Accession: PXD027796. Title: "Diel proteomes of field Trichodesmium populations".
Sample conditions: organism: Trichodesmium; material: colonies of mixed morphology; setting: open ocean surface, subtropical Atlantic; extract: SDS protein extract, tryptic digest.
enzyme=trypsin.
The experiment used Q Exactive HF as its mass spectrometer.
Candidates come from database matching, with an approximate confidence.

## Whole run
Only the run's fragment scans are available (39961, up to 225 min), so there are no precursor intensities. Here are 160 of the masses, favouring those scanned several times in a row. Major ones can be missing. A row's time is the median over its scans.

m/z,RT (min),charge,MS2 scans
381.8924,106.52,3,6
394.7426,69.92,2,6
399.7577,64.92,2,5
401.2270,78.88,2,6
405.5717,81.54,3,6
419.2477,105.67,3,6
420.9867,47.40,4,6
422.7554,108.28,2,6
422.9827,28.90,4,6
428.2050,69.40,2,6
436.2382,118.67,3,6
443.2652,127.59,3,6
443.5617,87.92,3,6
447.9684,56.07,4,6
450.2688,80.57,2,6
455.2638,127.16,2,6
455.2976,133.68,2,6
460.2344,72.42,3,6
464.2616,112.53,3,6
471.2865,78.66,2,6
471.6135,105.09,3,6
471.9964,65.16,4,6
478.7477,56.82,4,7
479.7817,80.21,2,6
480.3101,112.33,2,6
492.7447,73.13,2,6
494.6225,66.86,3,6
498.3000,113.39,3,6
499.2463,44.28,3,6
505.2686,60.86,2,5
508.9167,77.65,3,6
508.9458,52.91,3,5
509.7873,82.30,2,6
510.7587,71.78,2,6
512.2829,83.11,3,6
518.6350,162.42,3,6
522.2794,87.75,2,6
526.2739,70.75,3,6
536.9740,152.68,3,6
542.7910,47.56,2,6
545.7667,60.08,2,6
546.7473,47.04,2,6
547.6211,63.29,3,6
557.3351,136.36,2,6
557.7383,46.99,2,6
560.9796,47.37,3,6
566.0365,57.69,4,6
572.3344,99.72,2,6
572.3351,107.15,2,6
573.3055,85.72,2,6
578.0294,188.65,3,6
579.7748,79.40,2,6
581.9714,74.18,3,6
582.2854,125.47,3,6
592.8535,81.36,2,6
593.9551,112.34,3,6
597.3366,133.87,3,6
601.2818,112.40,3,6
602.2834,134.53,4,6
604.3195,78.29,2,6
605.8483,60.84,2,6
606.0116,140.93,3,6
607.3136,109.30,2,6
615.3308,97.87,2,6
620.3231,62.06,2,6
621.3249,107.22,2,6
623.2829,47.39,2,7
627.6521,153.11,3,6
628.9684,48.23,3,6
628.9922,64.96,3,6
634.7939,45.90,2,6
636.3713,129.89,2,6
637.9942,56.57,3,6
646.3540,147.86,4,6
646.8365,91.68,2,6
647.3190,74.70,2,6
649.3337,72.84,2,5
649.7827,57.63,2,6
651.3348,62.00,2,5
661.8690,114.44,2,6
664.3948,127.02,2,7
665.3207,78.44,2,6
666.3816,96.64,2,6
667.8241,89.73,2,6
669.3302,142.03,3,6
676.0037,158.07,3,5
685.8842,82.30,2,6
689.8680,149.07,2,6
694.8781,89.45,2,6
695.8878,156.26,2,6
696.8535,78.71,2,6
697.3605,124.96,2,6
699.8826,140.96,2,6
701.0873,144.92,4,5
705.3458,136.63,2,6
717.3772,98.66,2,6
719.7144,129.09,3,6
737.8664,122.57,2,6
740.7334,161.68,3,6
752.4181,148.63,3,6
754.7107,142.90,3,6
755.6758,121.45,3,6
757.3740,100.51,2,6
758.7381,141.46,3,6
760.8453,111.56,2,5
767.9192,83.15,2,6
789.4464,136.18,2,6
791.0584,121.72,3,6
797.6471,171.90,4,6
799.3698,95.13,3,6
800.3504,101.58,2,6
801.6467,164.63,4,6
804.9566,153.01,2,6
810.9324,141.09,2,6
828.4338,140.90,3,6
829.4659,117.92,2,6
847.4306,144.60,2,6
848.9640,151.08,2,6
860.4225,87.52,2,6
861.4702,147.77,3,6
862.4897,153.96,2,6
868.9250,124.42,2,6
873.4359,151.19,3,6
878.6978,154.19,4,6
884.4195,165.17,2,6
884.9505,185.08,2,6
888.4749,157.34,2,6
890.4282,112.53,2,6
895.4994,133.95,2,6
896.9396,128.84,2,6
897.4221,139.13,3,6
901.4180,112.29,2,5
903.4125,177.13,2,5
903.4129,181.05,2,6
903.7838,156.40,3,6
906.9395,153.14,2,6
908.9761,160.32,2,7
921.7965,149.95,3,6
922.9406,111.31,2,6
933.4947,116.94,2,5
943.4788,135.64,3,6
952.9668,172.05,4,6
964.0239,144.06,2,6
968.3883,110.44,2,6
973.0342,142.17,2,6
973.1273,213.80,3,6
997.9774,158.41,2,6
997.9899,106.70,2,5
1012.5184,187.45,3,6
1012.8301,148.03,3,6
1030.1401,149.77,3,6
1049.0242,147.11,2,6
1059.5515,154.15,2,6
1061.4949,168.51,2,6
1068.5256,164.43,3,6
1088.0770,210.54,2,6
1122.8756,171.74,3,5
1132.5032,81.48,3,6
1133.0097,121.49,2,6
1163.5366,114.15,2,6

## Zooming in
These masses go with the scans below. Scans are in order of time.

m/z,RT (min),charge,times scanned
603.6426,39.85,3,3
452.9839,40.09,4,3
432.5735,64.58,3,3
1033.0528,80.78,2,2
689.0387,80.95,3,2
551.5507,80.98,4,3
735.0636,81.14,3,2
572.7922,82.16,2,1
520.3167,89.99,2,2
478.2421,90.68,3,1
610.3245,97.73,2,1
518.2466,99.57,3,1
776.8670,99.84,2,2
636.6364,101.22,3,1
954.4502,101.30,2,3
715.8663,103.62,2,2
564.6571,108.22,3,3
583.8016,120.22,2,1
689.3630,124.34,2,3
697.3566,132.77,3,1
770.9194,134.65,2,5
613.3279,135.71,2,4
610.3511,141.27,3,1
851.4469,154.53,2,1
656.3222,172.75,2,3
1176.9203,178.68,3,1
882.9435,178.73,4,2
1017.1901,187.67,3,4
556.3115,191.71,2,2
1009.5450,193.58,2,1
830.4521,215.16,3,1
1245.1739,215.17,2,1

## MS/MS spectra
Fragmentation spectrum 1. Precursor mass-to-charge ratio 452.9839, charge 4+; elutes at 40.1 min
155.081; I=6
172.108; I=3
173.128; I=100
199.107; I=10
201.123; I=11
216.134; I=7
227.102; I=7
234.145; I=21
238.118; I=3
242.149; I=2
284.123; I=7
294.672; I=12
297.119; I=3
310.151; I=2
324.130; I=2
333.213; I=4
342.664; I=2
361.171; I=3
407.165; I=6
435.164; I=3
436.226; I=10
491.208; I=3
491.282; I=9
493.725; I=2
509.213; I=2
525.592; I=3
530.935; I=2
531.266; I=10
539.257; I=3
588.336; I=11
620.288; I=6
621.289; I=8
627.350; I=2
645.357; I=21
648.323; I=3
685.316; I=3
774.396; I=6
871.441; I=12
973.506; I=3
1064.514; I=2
Interpreted peaks: 234.145 is y2; 333.213 is y3; 491.282 is y5; 588.336 is y6; 294.672 is y6++; 645.357 is y7; 774.396 is y8; 436.226 is y9++; 201.123 is b2; 216.134 is y2-H2O; 627.350 is y7-H2O; 173.128 is a2; 155.081 is int GP; 199.107 is int TP; 227.102 is int PE; 242.149 is int LQ; 284.123 is int PEG; 324.130 is int ADH
Candidates, best first:
#1 SLQADHGKTPEGPGTVSK 90%

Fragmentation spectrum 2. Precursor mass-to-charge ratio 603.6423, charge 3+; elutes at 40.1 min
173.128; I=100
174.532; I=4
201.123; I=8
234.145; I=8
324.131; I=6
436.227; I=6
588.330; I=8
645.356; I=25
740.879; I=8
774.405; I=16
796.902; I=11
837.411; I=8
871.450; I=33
The same neutral mass as scan 1, at another charge and at about the same time. Recurring here: that scan's b2, y2, y6, y7, y8 and y9++.
Interpreted peaks: 234.145 is y2; 588.330 is y6; 645.356 is y7; 774.405 is y8; 871.450 is y9; 436.227 is y9++; 740.879 is y15++; 201.123 is b2; 837.411 is b8; 173.128 is a2; 324.131 is int ADH
Candidates, best first:
#1 SLQADHGKTPEGPGTVSK 90%

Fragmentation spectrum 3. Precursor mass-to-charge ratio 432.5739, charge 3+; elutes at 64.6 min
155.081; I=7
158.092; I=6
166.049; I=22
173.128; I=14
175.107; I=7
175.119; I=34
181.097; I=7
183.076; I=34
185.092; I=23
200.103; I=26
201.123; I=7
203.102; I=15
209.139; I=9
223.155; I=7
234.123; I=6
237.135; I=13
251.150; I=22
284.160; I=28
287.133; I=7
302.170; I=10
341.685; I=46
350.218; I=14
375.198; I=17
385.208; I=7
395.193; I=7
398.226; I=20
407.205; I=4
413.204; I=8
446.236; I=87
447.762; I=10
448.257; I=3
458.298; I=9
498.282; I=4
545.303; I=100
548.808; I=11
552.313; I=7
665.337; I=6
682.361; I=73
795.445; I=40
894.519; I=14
Interpreted peaks: 175.119 is y1; 375.198 is y3; 446.236 is y4; 545.303 is y5; 682.361 is y6; 341.685 is y6++; 795.445 is y7; 398.226 is y7++; 894.519 is y8; 447.762 is y8++; 498.282 is y9++; 548.808 is y10++; 200.103 is b2; 158.092 is y1-NH3; 287.133 is y2-NH3; 665.337 is y6-NH3; 183.076 is b2-NH3; 173.128 is int TV-CO; 175.107 is int TT-CO; 185.092 is int TT-H2O; 201.123 is int TV; 203.102 is int TT; 209.139 is int HV-CO; 223.155 is int LH-CO; 237.135 is int HV; 251.150 is int LH; 284.160 is int TTV-H2O; 302.170 is int TTV; 350.218 is int VLH
Candidates, best first:
#1 AQTTVLHVAAER 99%

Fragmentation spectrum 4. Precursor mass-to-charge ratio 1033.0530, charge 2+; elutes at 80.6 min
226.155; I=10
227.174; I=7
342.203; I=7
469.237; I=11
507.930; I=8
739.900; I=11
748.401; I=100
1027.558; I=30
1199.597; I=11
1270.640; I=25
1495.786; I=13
Interpreted peaks: 1027.558 is y9; 1199.597 is y11; 1270.640 is y12; 1495.786 is y14; 748.401 is y14++; 227.174 is b2; 342.203 is b3; 226.155 is int PK; 469.237 is int PKAGD
Candidates, best first:
#1 ILDLDPKAGDHKTANTLSR 90%

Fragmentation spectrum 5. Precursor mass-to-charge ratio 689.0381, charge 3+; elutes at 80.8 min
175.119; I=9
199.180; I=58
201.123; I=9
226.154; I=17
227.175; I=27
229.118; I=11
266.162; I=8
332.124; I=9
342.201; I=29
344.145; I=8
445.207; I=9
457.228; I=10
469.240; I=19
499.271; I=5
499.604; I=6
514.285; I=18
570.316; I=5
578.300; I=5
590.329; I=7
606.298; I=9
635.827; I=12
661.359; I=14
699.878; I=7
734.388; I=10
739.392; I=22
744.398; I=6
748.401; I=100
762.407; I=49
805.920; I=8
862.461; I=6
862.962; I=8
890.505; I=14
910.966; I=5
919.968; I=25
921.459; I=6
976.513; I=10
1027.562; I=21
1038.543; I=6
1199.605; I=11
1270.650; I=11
The same neutral mass as scan 4, in a different charge state and at about the same time. Recurring here: that scan's b2, b3, y9, y11, y12 and y14++.
Interpreted peaks: 175.119 is y1; 590.329 is y5; 661.359 is y6; 762.407 is y7; 890.505 is y8; 1027.562 is y9; 514.285 is y9++; 1199.605 is y11; 1270.650 is y12; 635.827 is y12++; 699.878 is y13++; 748.401 is y14++; 805.920 is y15++; 862.461 is y16++; 919.968 is y17++; 976.513 is y18++; 227.175 is b2; 342.201 is b3; 570.316 is b5; 1038.543 is b10; 744.398 is y7-H2O; 739.392 is y14-H2O++; 910.966 is y17-H2O++; 199.180 is a2; 201.123 is int LS; 226.154 is int PK; 229.118 is int LD; 266.162 is int HK; 344.145 is int DLD; 457.228 is int LDLD; 469.240 is int PKAGD; 606.298 is int PKAGDH; 862.962 is y16++ isotope
Candidates, best first:
#1 ILDLDPKAGDHKTANTLSR 99%

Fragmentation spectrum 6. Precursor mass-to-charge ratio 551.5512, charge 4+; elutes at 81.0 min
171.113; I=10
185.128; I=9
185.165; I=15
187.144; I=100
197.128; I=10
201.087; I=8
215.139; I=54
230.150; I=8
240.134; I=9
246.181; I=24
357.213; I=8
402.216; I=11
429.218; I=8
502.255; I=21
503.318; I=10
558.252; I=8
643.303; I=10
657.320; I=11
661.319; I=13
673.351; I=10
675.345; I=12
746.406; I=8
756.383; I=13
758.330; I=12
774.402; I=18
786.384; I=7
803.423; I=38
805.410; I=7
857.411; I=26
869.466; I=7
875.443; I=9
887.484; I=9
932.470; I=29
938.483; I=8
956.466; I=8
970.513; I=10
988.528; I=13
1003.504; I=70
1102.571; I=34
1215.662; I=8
Interpreted peaks: 246.181 is y2; 503.318 is y4; 746.406 is y6; 803.423 is y7; 402.216 is y7++; 932.470 is y8; 1003.504 is y9; 502.255 is y9++; 1102.571 is y10; 1215.662 is y11; 938.483 is y17++; 215.139 is b2; 887.484 is b8; 988.528 is b9; 357.213 is y3-H2O; 197.128 is b2-H2O; 869.466 is b8-H2O; 970.513 is b9-H2O; 187.144 is a2; 171.113 is int VA; 201.087 is int AE; 230.150 is int TK
Candidates, best first:
#1 ITITKDNTTIVAEGNEKEVK 99%

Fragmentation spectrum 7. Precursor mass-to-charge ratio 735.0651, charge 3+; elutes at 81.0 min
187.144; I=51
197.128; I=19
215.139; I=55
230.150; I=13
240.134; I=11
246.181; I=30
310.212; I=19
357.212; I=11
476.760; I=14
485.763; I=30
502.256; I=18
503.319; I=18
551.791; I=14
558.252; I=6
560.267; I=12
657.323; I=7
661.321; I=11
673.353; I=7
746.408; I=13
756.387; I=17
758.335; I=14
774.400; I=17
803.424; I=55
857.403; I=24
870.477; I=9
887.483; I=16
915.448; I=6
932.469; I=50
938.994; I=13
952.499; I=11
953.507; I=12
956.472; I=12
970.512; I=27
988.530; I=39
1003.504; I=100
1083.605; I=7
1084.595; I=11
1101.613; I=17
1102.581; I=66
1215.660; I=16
Same neutral mass as scan 6, in a different charge state and at about the same time. The peaks in common include that scan's y4, y6, y7, y8, y9, y9++, y10 and y11.
Interpreted peaks: 246.181 is y2; 503.319 is y4; 746.408 is y6; 803.424 is y7; 932.469 is y8; 1003.504 is y9; 502.256 is y9++; 1102.581 is y10; 551.791 is y10++; 1215.660 is y11; 215.139 is b2; 887.483 is b8; 988.530 is b9; 1101.613 is b10; 357.212 is y3-H2O; 915.448 is y8-NH3; 197.128 is b2-H2O; 310.212 is b3-H2O; 970.512 is b9-H2O; 485.763 is b9-H2O++; 1083.605 is b10-H2O; 1084.595 is b10-NH3; 187.144 is a2; 230.150 is int TK
Candidates, best first:
#1 ITITKDNTTIVAEGNEKEVK 99%

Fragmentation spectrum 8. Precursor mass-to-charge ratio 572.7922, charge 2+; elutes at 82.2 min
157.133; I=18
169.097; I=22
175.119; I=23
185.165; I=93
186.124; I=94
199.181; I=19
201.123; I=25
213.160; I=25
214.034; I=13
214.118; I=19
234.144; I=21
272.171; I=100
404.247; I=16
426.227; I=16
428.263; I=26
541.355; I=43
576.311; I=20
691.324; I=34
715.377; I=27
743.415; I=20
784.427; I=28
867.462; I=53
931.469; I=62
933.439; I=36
Interpreted peaks: 175.119 is y1; 272.171 is y2; 428.263 is y4; 541.355 is y5; 784.427 is y7; 931.469 is y8; 214.118 is b2; 867.462 is y8-CH4SO; 186.124 is a2
Candidates, best first:
#1 NVM[Oxidation]QDLGVPR 45%
#2 NVM[Oxidation]QDIGVPR 45%
These differ only by I and L, which have the same mass.

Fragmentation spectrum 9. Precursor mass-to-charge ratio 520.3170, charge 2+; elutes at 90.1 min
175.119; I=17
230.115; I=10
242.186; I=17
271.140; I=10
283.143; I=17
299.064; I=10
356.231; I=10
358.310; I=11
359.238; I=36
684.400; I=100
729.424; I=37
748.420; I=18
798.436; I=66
Interpreted peaks: 175.119 is y1; 359.238 is y3; 684.400 is y6; 798.436 is y7; 242.186 is b2; 356.231 is b3
Candidates, best first:
#1 IKNPIDLAR 98%

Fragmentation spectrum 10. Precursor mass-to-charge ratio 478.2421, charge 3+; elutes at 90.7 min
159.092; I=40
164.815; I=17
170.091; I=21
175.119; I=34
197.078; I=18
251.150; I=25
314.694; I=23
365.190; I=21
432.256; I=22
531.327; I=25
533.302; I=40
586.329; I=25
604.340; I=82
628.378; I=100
Interpreted peaks: 175.119 is y1; 432.256 is y3; 533.302 is y4; 604.340 is y5; 251.150 is b2; 365.190 is b3; 586.329 is y5-H2O; 159.092 is imm(W)
Candidates, best first:
#1 IHNMFWATKER 99%

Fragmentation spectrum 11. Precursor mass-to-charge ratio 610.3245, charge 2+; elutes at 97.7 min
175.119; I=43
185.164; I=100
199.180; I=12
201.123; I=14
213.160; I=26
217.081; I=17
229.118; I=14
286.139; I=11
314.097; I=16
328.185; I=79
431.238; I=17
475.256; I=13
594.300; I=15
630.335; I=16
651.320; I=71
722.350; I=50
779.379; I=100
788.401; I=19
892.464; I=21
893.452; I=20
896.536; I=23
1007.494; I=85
Interpreted peaks: 175.119 is y1; 431.238 is y5; 594.300 is y6; 651.320 is y7; 722.350 is y8; 779.379 is y9; 892.464 is y10; 1007.494 is y11; 213.160 is b2; 328.185 is b3; 185.164 is a2; 201.123 is int ID-CO; 229.118 is int ID; 286.139 is int DLG
Candidates, best first:
#1 VIDLGAGYGGAAR 99%

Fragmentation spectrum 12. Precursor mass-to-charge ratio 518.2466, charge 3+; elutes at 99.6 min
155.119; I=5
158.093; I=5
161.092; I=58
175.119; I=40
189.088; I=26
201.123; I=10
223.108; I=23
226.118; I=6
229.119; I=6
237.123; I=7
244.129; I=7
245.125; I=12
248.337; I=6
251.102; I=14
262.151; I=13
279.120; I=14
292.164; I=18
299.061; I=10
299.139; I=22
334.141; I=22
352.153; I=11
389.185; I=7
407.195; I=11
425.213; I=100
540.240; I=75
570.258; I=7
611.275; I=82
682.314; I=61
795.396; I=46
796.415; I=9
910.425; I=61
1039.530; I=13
Interpreted peaks: 175.119 is y1; 262.151 is y2; 425.213 is y3; 540.240 is y4; 611.275 is y5; 682.314 is y6; 795.396 is y7; 910.425 is y8; 189.088 is b2; 352.153 is b3; 158.093 is y1-NH3; 245.125 is y2-NH3; 334.141 is b3-H2O; 161.092 is a2; 201.123 is int DL-CO; 223.108 is int SY-CO; 229.119 is int DL; 244.129 is int KD; 251.102 is int SY; 292.164 is int YK; 407.195 is int YKD; 570.258 is int YYKD
Candidates, best first:
#1 TSYYKDLAADYSR 99%

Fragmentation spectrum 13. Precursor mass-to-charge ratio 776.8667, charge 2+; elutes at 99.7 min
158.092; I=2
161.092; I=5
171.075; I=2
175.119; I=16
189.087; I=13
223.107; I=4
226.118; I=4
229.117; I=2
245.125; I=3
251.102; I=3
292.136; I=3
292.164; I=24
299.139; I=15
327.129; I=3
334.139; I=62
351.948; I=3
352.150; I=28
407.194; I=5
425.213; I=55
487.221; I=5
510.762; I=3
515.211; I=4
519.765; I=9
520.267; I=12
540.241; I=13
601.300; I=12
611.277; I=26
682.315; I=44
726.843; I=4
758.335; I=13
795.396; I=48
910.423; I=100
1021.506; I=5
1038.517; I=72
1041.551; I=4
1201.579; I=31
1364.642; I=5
The same neutral mass as scan 12, at another charge and at about the same time. Shared peaks include that scan's b3, y1, y3, y4, y5, y6, y7 and y8.
Interpreted peaks: 175.119 is y1; 425.213 is y3; 540.241 is y4; 611.277 is y5; 682.315 is y6; 795.396 is y7; 910.423 is y8; 1038.517 is y9; 519.765 is y9++; 1201.579 is y10; 601.300 is y10++; 1364.642 is y11; 189.087 is b2; 352.150 is b3; 515.211 is b4; 758.335 is b6; 158.092 is y1-NH3; 245.125 is y2-NH3; 510.762 is y9-H2O++; 171.075 is b2-H2O; 334.139 is b3-H2O; 161.092 is a2; 487.221 is a4; 223.107 is int SY-CO; 229.117 is int DL; 251.102 is int SY; 292.164 is int YK; 407.194 is int YKD; 520.267 is y9++ isotope
Candidates, best first:
#1 TSYYKDLAADYSR 99%

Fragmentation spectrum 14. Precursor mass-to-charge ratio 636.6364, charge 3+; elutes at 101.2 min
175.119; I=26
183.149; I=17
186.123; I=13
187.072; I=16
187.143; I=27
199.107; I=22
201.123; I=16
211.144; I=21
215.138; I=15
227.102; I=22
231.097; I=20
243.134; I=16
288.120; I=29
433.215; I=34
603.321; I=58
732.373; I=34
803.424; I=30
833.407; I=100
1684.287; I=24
Interpreted peaks: 175.119 is y1; 433.215 is y4; 603.321 is y6; 732.373 is y7; 833.407 is y8; 288.120 is b3; 187.072 is int GE; 187.143 is int IT-CO; 201.123 is int IS; 215.138 is int IT; 231.097 is int TE; 243.134 is int EI
Candidates, best first:
#1 TGEISSEGNSITEGIGNSR 90%

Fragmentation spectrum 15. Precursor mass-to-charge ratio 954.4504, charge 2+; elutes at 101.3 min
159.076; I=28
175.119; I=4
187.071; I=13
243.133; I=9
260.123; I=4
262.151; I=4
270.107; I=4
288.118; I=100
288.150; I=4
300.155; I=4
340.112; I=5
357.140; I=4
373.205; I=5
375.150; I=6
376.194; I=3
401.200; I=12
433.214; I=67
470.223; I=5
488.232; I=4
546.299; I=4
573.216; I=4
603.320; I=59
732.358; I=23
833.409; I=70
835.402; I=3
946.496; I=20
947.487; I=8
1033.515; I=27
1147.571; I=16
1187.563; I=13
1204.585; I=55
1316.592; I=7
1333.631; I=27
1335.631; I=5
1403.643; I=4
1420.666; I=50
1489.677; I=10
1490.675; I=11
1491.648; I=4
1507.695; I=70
Same neutral mass as scan 14, in a different charge state and at about the same time. Shared peaks include scan 14's b3, y1, y4, y6, y7 and y8.
Interpreted peaks: 175.119 is y1; 262.151 is y2; 376.194 is y3; 433.214 is y4; 546.299 is y5; 603.320 is y6; 732.358 is y7; 833.409 is y8; 946.496 is y9; 1033.515 is y10; 1147.571 is y11; 1204.585 is y12; 1333.631 is y13; 1420.666 is y14; 1507.695 is y15; 159.076 is b2; 288.118 is b3; 401.200 is b4; 488.232 is b5; 1187.563 is y12-NH3; 1316.592 is y13-NH3; 1403.643 is y14-NH3; 1489.677 is y15-H2O; 1490.675 is y15-NH3; 270.107 is b3-H2O; 470.223 is b5-H2O; 260.123 is a3; 373.205 is a4; 187.071 is int GE; 243.133 is int EI; 300.155 is int GEI
Candidates, best first:
#1 TGEISSEGNSITEGIGNSR 99%

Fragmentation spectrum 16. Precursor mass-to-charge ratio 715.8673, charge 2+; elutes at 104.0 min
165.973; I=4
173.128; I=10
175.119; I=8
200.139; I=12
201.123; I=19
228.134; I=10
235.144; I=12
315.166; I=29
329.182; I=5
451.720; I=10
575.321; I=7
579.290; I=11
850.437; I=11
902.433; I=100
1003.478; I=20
Interpreted peaks: 175.119 is y1; 579.290 is y5; 902.433 is y8; 451.720 is y8++; 1003.478 is y9; 201.123 is b2; 315.166 is b3; 173.128 is a2; 200.139 is int NL-CO; 228.134 is int NL; 329.182 is int NLT
Candidates, best first:
#1 TVNLTPPEPGSYR 99%

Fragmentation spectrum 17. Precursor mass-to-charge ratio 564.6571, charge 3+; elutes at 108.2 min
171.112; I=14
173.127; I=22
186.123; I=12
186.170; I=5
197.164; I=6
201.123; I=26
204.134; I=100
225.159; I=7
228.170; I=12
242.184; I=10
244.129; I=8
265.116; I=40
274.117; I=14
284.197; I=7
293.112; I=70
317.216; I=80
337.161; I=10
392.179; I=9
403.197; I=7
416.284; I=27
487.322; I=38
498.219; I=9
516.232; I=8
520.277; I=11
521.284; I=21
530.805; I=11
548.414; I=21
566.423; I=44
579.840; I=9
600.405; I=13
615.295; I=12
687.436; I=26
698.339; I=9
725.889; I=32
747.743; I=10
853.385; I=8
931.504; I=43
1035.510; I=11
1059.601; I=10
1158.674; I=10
Interpreted peaks: 204.134 is y2; 317.216 is y3; 416.284 is y4; 487.322 is y5; 600.405 is y6; 687.436 is y7; 931.504 is y9; 1059.601 is y10; 1158.674 is y11; 579.840 is y11++; 725.889 is y13++; 242.184 is b2; 186.123 is y2-H2O; 225.159 is b2-NH3; 171.112 is int AV; 173.127 is int SL-CO; 201.123 is int SL; 228.170 is int VK; 244.129 is int KD; 265.116 is int YE-CO; 284.197 is int LAV; 293.112 is int YE; 392.179 is int YEV; 520.277 is int KYEV
Candidates, best first:
#1 IKYEVKDESLAVLGK 99%

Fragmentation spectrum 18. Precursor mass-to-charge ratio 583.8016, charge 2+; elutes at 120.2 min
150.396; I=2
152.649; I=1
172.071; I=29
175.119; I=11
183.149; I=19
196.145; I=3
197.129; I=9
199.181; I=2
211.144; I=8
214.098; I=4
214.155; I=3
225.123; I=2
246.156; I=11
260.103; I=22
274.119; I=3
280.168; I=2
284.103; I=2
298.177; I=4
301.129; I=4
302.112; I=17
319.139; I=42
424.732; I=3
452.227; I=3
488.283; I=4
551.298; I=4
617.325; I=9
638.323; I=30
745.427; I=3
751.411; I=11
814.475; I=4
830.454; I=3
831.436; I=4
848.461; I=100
Interpreted peaks: 175.119 is y1; 452.227 is y3; 551.298 is y4; 638.323 is y5; 751.411 is y6; 848.461 is y7; 424.732 is y7++; 172.071 is b2; 319.139 is b3; 830.454 is y7-H2O; 831.436 is y7-NH3; 301.129 is b3-H2O; 302.112 is b3-NH3; 183.149 is int PI-CO; 211.144 is int PI; 298.177 is int PIS
Candidates, best first:
#1 NGFPISVYNR 99%

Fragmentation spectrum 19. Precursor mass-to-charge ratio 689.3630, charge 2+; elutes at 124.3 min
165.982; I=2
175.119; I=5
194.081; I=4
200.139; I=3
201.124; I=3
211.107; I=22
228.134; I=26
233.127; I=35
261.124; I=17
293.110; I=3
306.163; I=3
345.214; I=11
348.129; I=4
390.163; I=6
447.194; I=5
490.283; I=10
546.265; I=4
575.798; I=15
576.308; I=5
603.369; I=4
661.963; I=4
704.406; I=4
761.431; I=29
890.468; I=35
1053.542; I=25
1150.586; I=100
Interpreted peaks: 175.119 is y1; 306.163 is y2; 490.283 is y4; 603.369 is y5; 704.406 is y6; 761.431 is y7; 890.468 is y8; 1053.542 is y9; 1150.586 is y10; 575.798 is y10++; 228.134 is b2; 211.107 is b2-NH3; 200.139 is a2; 233.127 is int PY-CO; 261.124 is int PY; 293.110 is int YE; 390.163 is int PYE
Candidates, best first:
#1 VQPYEGTIIAMR 99%

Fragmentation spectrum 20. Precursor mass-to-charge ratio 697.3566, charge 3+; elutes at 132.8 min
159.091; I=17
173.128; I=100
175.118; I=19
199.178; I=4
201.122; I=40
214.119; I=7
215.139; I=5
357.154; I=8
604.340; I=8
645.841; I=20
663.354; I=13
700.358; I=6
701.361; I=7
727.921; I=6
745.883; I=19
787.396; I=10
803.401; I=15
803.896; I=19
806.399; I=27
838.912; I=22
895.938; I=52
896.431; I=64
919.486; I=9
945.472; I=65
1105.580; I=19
Interpreted peaks: 175.118 is y1; 700.358 is y6; 787.396 is y7; 645.841 is y11++; 745.883 is y13++; 803.401 is y14++; 838.912 is y15++; 895.938 is y16++; 945.472 is y17++; 201.122 is b2; 701.361 is y12-H2O++; 173.128 is a2; 214.119 is int VN; 803.896 is y14++ isotope; 896.431 is y16++ isotope
Candidates, best first:
#1 SIVNADAEARYLSPGELER 99%

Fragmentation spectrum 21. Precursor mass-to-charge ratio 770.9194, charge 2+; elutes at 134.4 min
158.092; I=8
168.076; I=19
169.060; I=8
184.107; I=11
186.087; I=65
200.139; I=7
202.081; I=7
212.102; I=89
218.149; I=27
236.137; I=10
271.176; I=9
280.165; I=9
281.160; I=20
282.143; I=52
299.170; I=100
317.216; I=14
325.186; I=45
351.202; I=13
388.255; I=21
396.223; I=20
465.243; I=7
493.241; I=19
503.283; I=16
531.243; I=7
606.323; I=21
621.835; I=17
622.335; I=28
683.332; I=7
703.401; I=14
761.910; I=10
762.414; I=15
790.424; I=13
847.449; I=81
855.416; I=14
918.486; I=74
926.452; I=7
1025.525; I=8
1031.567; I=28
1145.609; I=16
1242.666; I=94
Interpreted peaks: 218.149 is y2; 317.216 is y3; 388.255 is y4; 503.283 is y5; 703.401 is y7; 790.424 is y8; 847.449 is y9; 918.486 is y10; 1031.567 is y11; 1145.609 is y12; 1242.666 is y13; 621.835 is y13++; 186.087 is b2; 299.170 is b3; 396.223 is b4; 200.139 is y2-H2O; 168.076 is b2-H2O; 169.060 is b2-NH3; 281.160 is b3-H2O; 282.143 is b3-NH3; 493.241 is b5-NH3; 606.323 is b6-NH3; 158.092 is a2; 271.176 is a3; 761.910 is parent-H2O++; 184.107 is int PN-CO; 212.102 is int PN; 325.186 is int LPN; 762.414 is parent-H2O++ isotope
Candidates, best first:
#1 QGLPNLAGSSIDAVAK 99%

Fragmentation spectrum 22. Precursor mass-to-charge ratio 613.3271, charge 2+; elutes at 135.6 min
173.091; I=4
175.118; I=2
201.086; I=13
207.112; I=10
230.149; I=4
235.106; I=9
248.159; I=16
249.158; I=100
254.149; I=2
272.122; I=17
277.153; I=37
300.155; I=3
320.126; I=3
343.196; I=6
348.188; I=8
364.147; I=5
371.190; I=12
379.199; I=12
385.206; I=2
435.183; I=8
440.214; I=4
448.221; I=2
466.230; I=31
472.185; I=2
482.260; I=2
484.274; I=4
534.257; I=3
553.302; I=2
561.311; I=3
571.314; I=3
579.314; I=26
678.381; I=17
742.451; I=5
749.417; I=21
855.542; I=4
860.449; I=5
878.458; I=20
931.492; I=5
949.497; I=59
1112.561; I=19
Interpreted peaks: 248.159 is y2; 379.199 is y3; 466.230 is y4; 579.314 is y5; 678.381 is y6; 749.417 is y7; 878.458 is y8; 949.497 is y9; 1112.561 is y10; 277.153 is b2; 348.188 is b3; 230.149 is y2-H2O; 448.221 is y4-H2O; 860.449 is y8-H2O; 931.492 is y9-H2O; 249.158 is a2; 173.091 is int AE-CO; 201.086 is int AE; 207.112 is int YA-CO; 235.106 is int YA; 272.122 is int AEA; 300.155 is int EAV; 320.126 is int SMT; 364.147 is int YAE; 371.190 is int AEAV; 435.183 is int YAEA
Candidates, best first:
#1 IYAEAVLSMTK 99%

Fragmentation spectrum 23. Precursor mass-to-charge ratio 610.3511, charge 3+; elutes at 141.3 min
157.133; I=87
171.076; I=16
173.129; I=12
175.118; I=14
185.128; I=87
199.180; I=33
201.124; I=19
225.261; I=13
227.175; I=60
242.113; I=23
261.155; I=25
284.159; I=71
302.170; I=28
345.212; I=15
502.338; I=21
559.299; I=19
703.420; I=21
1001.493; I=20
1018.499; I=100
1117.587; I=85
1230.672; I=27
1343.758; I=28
Interpreted peaks: 261.155 is y2; 502.338 is y4; 703.420 is y6; 1018.499 is y9; 1117.587 is y10; 559.299 is y10++; 1230.672 is y11; 1343.758 is y12; 185.128 is b2; 1001.493 is y9-NH3; 157.133 is a2; 173.129 is int SI-CO; 199.180 is int II-CO; 201.124 is int SI; 227.175 is int II; 284.159 is int TSI-H2O; 302.170 is int TSI
Candidates, best first:
#1 LATSIILVAEDNSLKNK 99%

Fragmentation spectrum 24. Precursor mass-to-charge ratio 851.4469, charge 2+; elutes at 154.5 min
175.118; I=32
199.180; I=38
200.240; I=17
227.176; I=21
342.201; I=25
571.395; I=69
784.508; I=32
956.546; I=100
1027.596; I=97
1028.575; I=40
Interpreted peaks: 175.118 is y1; 571.395 is y5; 784.508 is y7; 956.546 is y9; 1027.596 is y10; 227.176 is b2; 342.201 is b3; 199.180 is a2
Candidates, best first:
#1 ILDEGM[Oxidation]AGDNVGLLLR 75%
#2 LLDEGM[Oxidation]AGDNVGLLLR 15%
These differ only by I and L, which have the same mass.

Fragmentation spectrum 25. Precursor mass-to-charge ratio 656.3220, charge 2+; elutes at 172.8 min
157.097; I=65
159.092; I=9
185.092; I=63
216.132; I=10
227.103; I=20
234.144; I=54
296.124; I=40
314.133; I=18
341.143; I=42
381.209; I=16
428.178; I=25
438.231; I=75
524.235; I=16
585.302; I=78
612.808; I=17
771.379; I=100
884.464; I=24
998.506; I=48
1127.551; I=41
Interpreted peaks: 234.144 is y2; 381.209 is y3; 438.231 is y4; 585.302 is y5; 771.379 is y6; 884.464 is y7; 998.506 is y8; 1127.551 is y9; 612.808 is y10++; 185.092 is b2; 314.133 is b3; 428.178 is b4; 216.132 is y2-H2O; 296.124 is b3-H2O; 524.235 is b5-NH3; 157.097 is a2; 227.103 is int PQ[Deamidated]; 341.143 is int PQ[Deamidated]N; 159.092 is imm(W)
Candidates, best first:
#1 SPQ[Deamidated]NLWFGFSK 99%

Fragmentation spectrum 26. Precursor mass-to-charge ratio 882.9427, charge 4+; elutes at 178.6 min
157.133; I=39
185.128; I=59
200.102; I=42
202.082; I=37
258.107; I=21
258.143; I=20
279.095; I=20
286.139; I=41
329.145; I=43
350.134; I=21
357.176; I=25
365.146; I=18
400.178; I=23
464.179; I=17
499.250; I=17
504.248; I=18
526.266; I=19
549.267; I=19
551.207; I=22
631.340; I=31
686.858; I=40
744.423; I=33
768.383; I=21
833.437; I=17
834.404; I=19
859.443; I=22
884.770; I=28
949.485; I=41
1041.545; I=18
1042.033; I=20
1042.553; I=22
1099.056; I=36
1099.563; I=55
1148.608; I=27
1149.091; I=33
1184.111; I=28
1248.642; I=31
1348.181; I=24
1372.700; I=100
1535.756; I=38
Interpreted peaks: 631.340 is y6; 744.423 is y7; 859.443 is y8; 1372.700 is y14; 686.858 is y14++; 1535.756 is y15; 768.383 is y15++; 949.485 is y18++; 1041.545 is y20++; 1099.056 is y21++; 1148.608 is y22++; 1184.111 is y23++; 1248.642 is y24++; 1348.181 is y26++; 185.128 is b2; 549.267 is b5; 834.404 is b8; 258.143 is y2-NH3; 157.133 is a2; 200.102 is int AQ; 202.082 is int SN; 258.107 is int QE; 279.095 is int YD; 286.139 is int DAV; 329.145 is int AQE; 350.134 is int YDA; 357.176 is int EVQ; 365.146 is int SNY; 464.179 is int NYDA; 526.266 is int YAKY; 1099.563 is y21++ isotope
Candidates, best first:
#1 LASNYDAVAQEAVDAIYAKYPSGSGKDIGAEVQK 90%

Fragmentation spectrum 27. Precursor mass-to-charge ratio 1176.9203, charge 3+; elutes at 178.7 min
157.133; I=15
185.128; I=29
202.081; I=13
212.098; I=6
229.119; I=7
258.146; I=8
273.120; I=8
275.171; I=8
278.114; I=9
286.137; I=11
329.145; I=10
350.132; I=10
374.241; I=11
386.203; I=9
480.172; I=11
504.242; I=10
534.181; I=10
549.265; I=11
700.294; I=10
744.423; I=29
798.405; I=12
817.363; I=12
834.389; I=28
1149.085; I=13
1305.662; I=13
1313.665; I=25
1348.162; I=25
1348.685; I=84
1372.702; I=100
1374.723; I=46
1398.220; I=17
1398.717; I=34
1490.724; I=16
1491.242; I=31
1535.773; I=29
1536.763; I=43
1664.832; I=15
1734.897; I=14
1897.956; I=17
Same neutral mass as scan 26, in a different charge state and at about the same time. Shared peaks include scan 26's b2, b5, b8, y7, y14 and y15.
Interpreted peaks: 275.171 is y2; 374.241 is y3; 744.423 is y7; 1372.702 is y14; 1535.773 is y15; 1734.897 is y17; 1897.956 is y18; 185.128 is b2; 386.203 is b4; 549.265 is b5; 834.389 is b8; 258.146 is y2-NH3; 817.363 is b8-NH3; 157.133 is a2; 202.081 is int SN; 229.119 is int DI; 273.120 is int ASN; 278.114 is int NY; 286.137 is int DAV; 329.145 is int AQE; 350.132 is int YDA; 480.172 is int SNYD
Candidates, best first:
#1 LASNYDAVAQEAVDAIYAKYPSGSGKDIGAEVQK 90%

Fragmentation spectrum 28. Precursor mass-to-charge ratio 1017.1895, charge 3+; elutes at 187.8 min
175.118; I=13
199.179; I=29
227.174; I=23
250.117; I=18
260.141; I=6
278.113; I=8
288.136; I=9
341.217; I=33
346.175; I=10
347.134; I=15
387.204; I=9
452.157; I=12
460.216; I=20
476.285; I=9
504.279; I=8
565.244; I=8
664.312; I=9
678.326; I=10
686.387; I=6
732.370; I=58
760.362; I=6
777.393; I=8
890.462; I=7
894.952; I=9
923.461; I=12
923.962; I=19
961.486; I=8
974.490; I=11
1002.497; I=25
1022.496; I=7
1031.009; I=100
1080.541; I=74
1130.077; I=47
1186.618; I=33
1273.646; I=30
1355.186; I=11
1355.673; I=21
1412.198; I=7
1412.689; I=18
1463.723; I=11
Interpreted peaks: 175.118 is y1; 1463.723 is y12; 732.370 is y12++; 894.952 is y15++; 923.461 is y16++; 1002.497 is y18++; 1031.009 is y19++; 1080.541 is y20++; 1130.077 is y21++; 1186.618 is y22++; 1273.646 is y23++; 1412.198 is y25++; 227.174 is b2; 341.217 is b3; 504.279 is b4; 678.326 is b5; 961.486 is y8-NH3; 1022.496 is y19-NH3++; 199.179 is a2; 476.285 is a4; 250.117 is int NY-CO; 260.141 is int C[Propionamide]L-CO; 278.113 is int NY; 288.136 is int C[Propionamide]L; 387.204 is int C[Propionamide]LV; 452.157 is int NYC[Propionamide]; 565.244 is int INYC[Propionamide]; 923.962 is y16++ isotope; 1412.689 is y25++ isotope
Candidates, best first:
#1 LINYC[Propionamide]LVVGGTGPLDEWGIAGQREVYR 40%

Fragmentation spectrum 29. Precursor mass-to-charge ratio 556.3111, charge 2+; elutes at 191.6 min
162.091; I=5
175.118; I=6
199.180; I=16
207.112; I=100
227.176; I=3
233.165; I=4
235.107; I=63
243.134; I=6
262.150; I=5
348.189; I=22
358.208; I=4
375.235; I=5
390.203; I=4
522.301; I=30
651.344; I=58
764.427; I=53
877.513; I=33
Interpreted peaks: 175.118 is y1; 262.150 is y2; 375.235 is y3; 522.301 is y4; 651.344 is y5; 764.427 is y6; 877.513 is y7; 235.107 is b2; 348.189 is b3; 358.208 is y3-NH3; 207.112 is a2; 199.180 is int LI-CO; 227.176 is int LI; 243.134 is int IE; 390.203 is int IEF
Candidates, best first:
#1 SFLIEFLSR 99%

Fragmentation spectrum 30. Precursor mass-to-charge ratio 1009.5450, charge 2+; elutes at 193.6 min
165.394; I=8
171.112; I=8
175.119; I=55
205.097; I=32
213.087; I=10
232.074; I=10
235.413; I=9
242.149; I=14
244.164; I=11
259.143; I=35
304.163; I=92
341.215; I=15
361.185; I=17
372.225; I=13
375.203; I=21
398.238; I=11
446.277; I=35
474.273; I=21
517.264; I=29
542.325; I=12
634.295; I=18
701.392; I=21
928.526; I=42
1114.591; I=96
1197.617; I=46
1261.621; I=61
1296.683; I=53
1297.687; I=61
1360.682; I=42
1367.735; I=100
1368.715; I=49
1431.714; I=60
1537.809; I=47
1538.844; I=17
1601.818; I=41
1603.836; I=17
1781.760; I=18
Interpreted peaks: 175.119 is y1; 517.264 is y4; 701.392 is y6; 928.526 is y8; 1114.591 is y10; 1261.621 is y11; 1360.682 is y12; 1431.714 is y13; 1601.818 is y15; 205.097 is b2; 304.163 is b3; 474.273 is b5; 1197.617 is y11-CH4SO; 1296.683 is y12-CH4SO; 446.277 is a5; 171.112 is int IG; 242.149 is int GLA; 341.215 is int GLAV; 398.238 is int ALNV; 1297.687 is y12-CH4SO isotope
Candidates, best first:
#1 FGVIGLAVM[Oxidation]GENLALNVER 95%
#2 FGVIGLAVM[Oxidation]GENIALNVER 5%
These differ only by I and L, which have the same mass.

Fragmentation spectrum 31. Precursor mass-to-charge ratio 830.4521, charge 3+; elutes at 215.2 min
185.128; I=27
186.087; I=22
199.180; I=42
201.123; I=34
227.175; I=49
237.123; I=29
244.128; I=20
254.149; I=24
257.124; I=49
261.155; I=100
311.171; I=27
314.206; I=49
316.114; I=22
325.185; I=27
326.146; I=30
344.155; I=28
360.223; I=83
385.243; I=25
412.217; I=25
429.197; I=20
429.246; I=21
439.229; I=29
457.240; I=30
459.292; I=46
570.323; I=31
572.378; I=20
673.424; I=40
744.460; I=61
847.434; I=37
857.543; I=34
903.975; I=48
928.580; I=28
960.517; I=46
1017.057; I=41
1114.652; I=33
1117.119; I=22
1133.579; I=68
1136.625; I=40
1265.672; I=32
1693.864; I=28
Interpreted peaks: 261.155 is y2; 360.223 is y3; 459.292 is y4; 572.378 is y5; 673.424 is y6; 744.460 is y7; 857.543 is y8; 928.580 is y9; 1114.652 is y11; 1693.864 is y16; 847.434 is y16++; 903.975 is y17++; 960.517 is y18++; 1017.057 is y19++; 1117.119 is y21++; 257.124 is b3; 344.155 is b4; 457.240 is b5; 570.323 is b6; 1133.579 is b11; 244.128 is y2-NH3; 326.146 is b4-H2O; 439.229 is b5-H2O; 429.246 is a5; 185.128 is int IA; 186.087 is int GQ; 199.180 is int LL-CO; 201.123 is int SL; 227.175 is int LL; 314.206 is int SLL; 316.114 is int EGE; 385.243 is int ATLV; 429.197 is int IEGE
Candidates, best first:
#1 AGQSLLIIAEDIEGEALATLVVNK with a sodium ion in place of a proton (+21.982 Da); the site is not settled 90%

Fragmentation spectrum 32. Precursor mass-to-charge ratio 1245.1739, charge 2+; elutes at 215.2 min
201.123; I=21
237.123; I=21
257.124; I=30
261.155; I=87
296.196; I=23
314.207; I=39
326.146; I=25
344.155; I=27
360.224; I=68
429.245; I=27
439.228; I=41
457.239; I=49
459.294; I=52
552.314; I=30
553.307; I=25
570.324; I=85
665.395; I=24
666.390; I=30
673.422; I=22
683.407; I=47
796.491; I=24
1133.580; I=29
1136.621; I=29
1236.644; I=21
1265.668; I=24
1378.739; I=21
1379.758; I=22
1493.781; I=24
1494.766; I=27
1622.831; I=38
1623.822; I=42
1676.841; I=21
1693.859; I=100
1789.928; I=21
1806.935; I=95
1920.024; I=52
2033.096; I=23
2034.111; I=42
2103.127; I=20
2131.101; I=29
Interpreted peaks: no assignments
Candidates, best first: no reliable match

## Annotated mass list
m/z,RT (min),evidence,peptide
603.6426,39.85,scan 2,SLQADHGKTPEGPGTVSK
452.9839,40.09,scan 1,SLQADHGKTPEGPGTVSK
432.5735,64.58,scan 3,AQTTVLHVAAER
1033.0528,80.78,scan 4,ILDLDPKAGDHKTANTLSR
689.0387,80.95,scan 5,ILDLDPKAGDHKTANTLSR
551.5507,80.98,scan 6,ITITKDNTTIVAEGNEKEVK
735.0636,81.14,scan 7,ITITKDNTTIVAEGNEKEVK
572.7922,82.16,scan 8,NVM[Oxidation]QDLGVPR (I or L uncertain)
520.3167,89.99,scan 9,IKNPIDLAR
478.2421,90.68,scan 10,IHNMFWATKER
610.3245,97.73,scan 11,VIDLGAGYGGAAR
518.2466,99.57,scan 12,TSYYKDLAADYSR
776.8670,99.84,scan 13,TSYYKDLAADYSR
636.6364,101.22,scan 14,TGEISSEGNSITEGIGNSR
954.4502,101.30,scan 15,TGEISSEGNSITEGIGNSR
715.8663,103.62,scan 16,TVNLTPPEPGSYR
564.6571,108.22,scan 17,IKYEVKDESLAVLGK
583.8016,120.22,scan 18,NGFPISVYNR
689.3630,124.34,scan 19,VQPYEGTIIAMR
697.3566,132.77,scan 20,SIVNADAEARYLSPGELER
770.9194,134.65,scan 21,QGLPNLAGSSIDAVAK
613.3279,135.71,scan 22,IYAEAVLSMTK
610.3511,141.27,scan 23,LATSIILVAEDNSLKNK
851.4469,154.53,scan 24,ILDEGM[Oxidation]AGDNVGLLLR (I or L uncertain)
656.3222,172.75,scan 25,SPQ[Deamidated]NLWFGFSK
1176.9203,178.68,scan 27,LASNYDAVAQEAVDAIYAKYPSGSGKDIGAEVQK
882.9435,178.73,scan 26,LASNYDAVAQEAVDAIYAKYPSGSGKDIGAEVQK
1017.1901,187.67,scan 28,LINYC[Propionamide]LVVGGTGPLDEWGIAGQREVYR (only a guess)
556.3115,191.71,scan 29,SFLIEFLSR
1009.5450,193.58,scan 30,FGVIGLAVM[Oxidation]GENLALNVER
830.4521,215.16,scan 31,"AGQSLLIIAEDIEGEALATLVVNK, carrying a sodium ion in place of a proton (+21.982 Da) at an undetermined site"
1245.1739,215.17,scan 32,unknown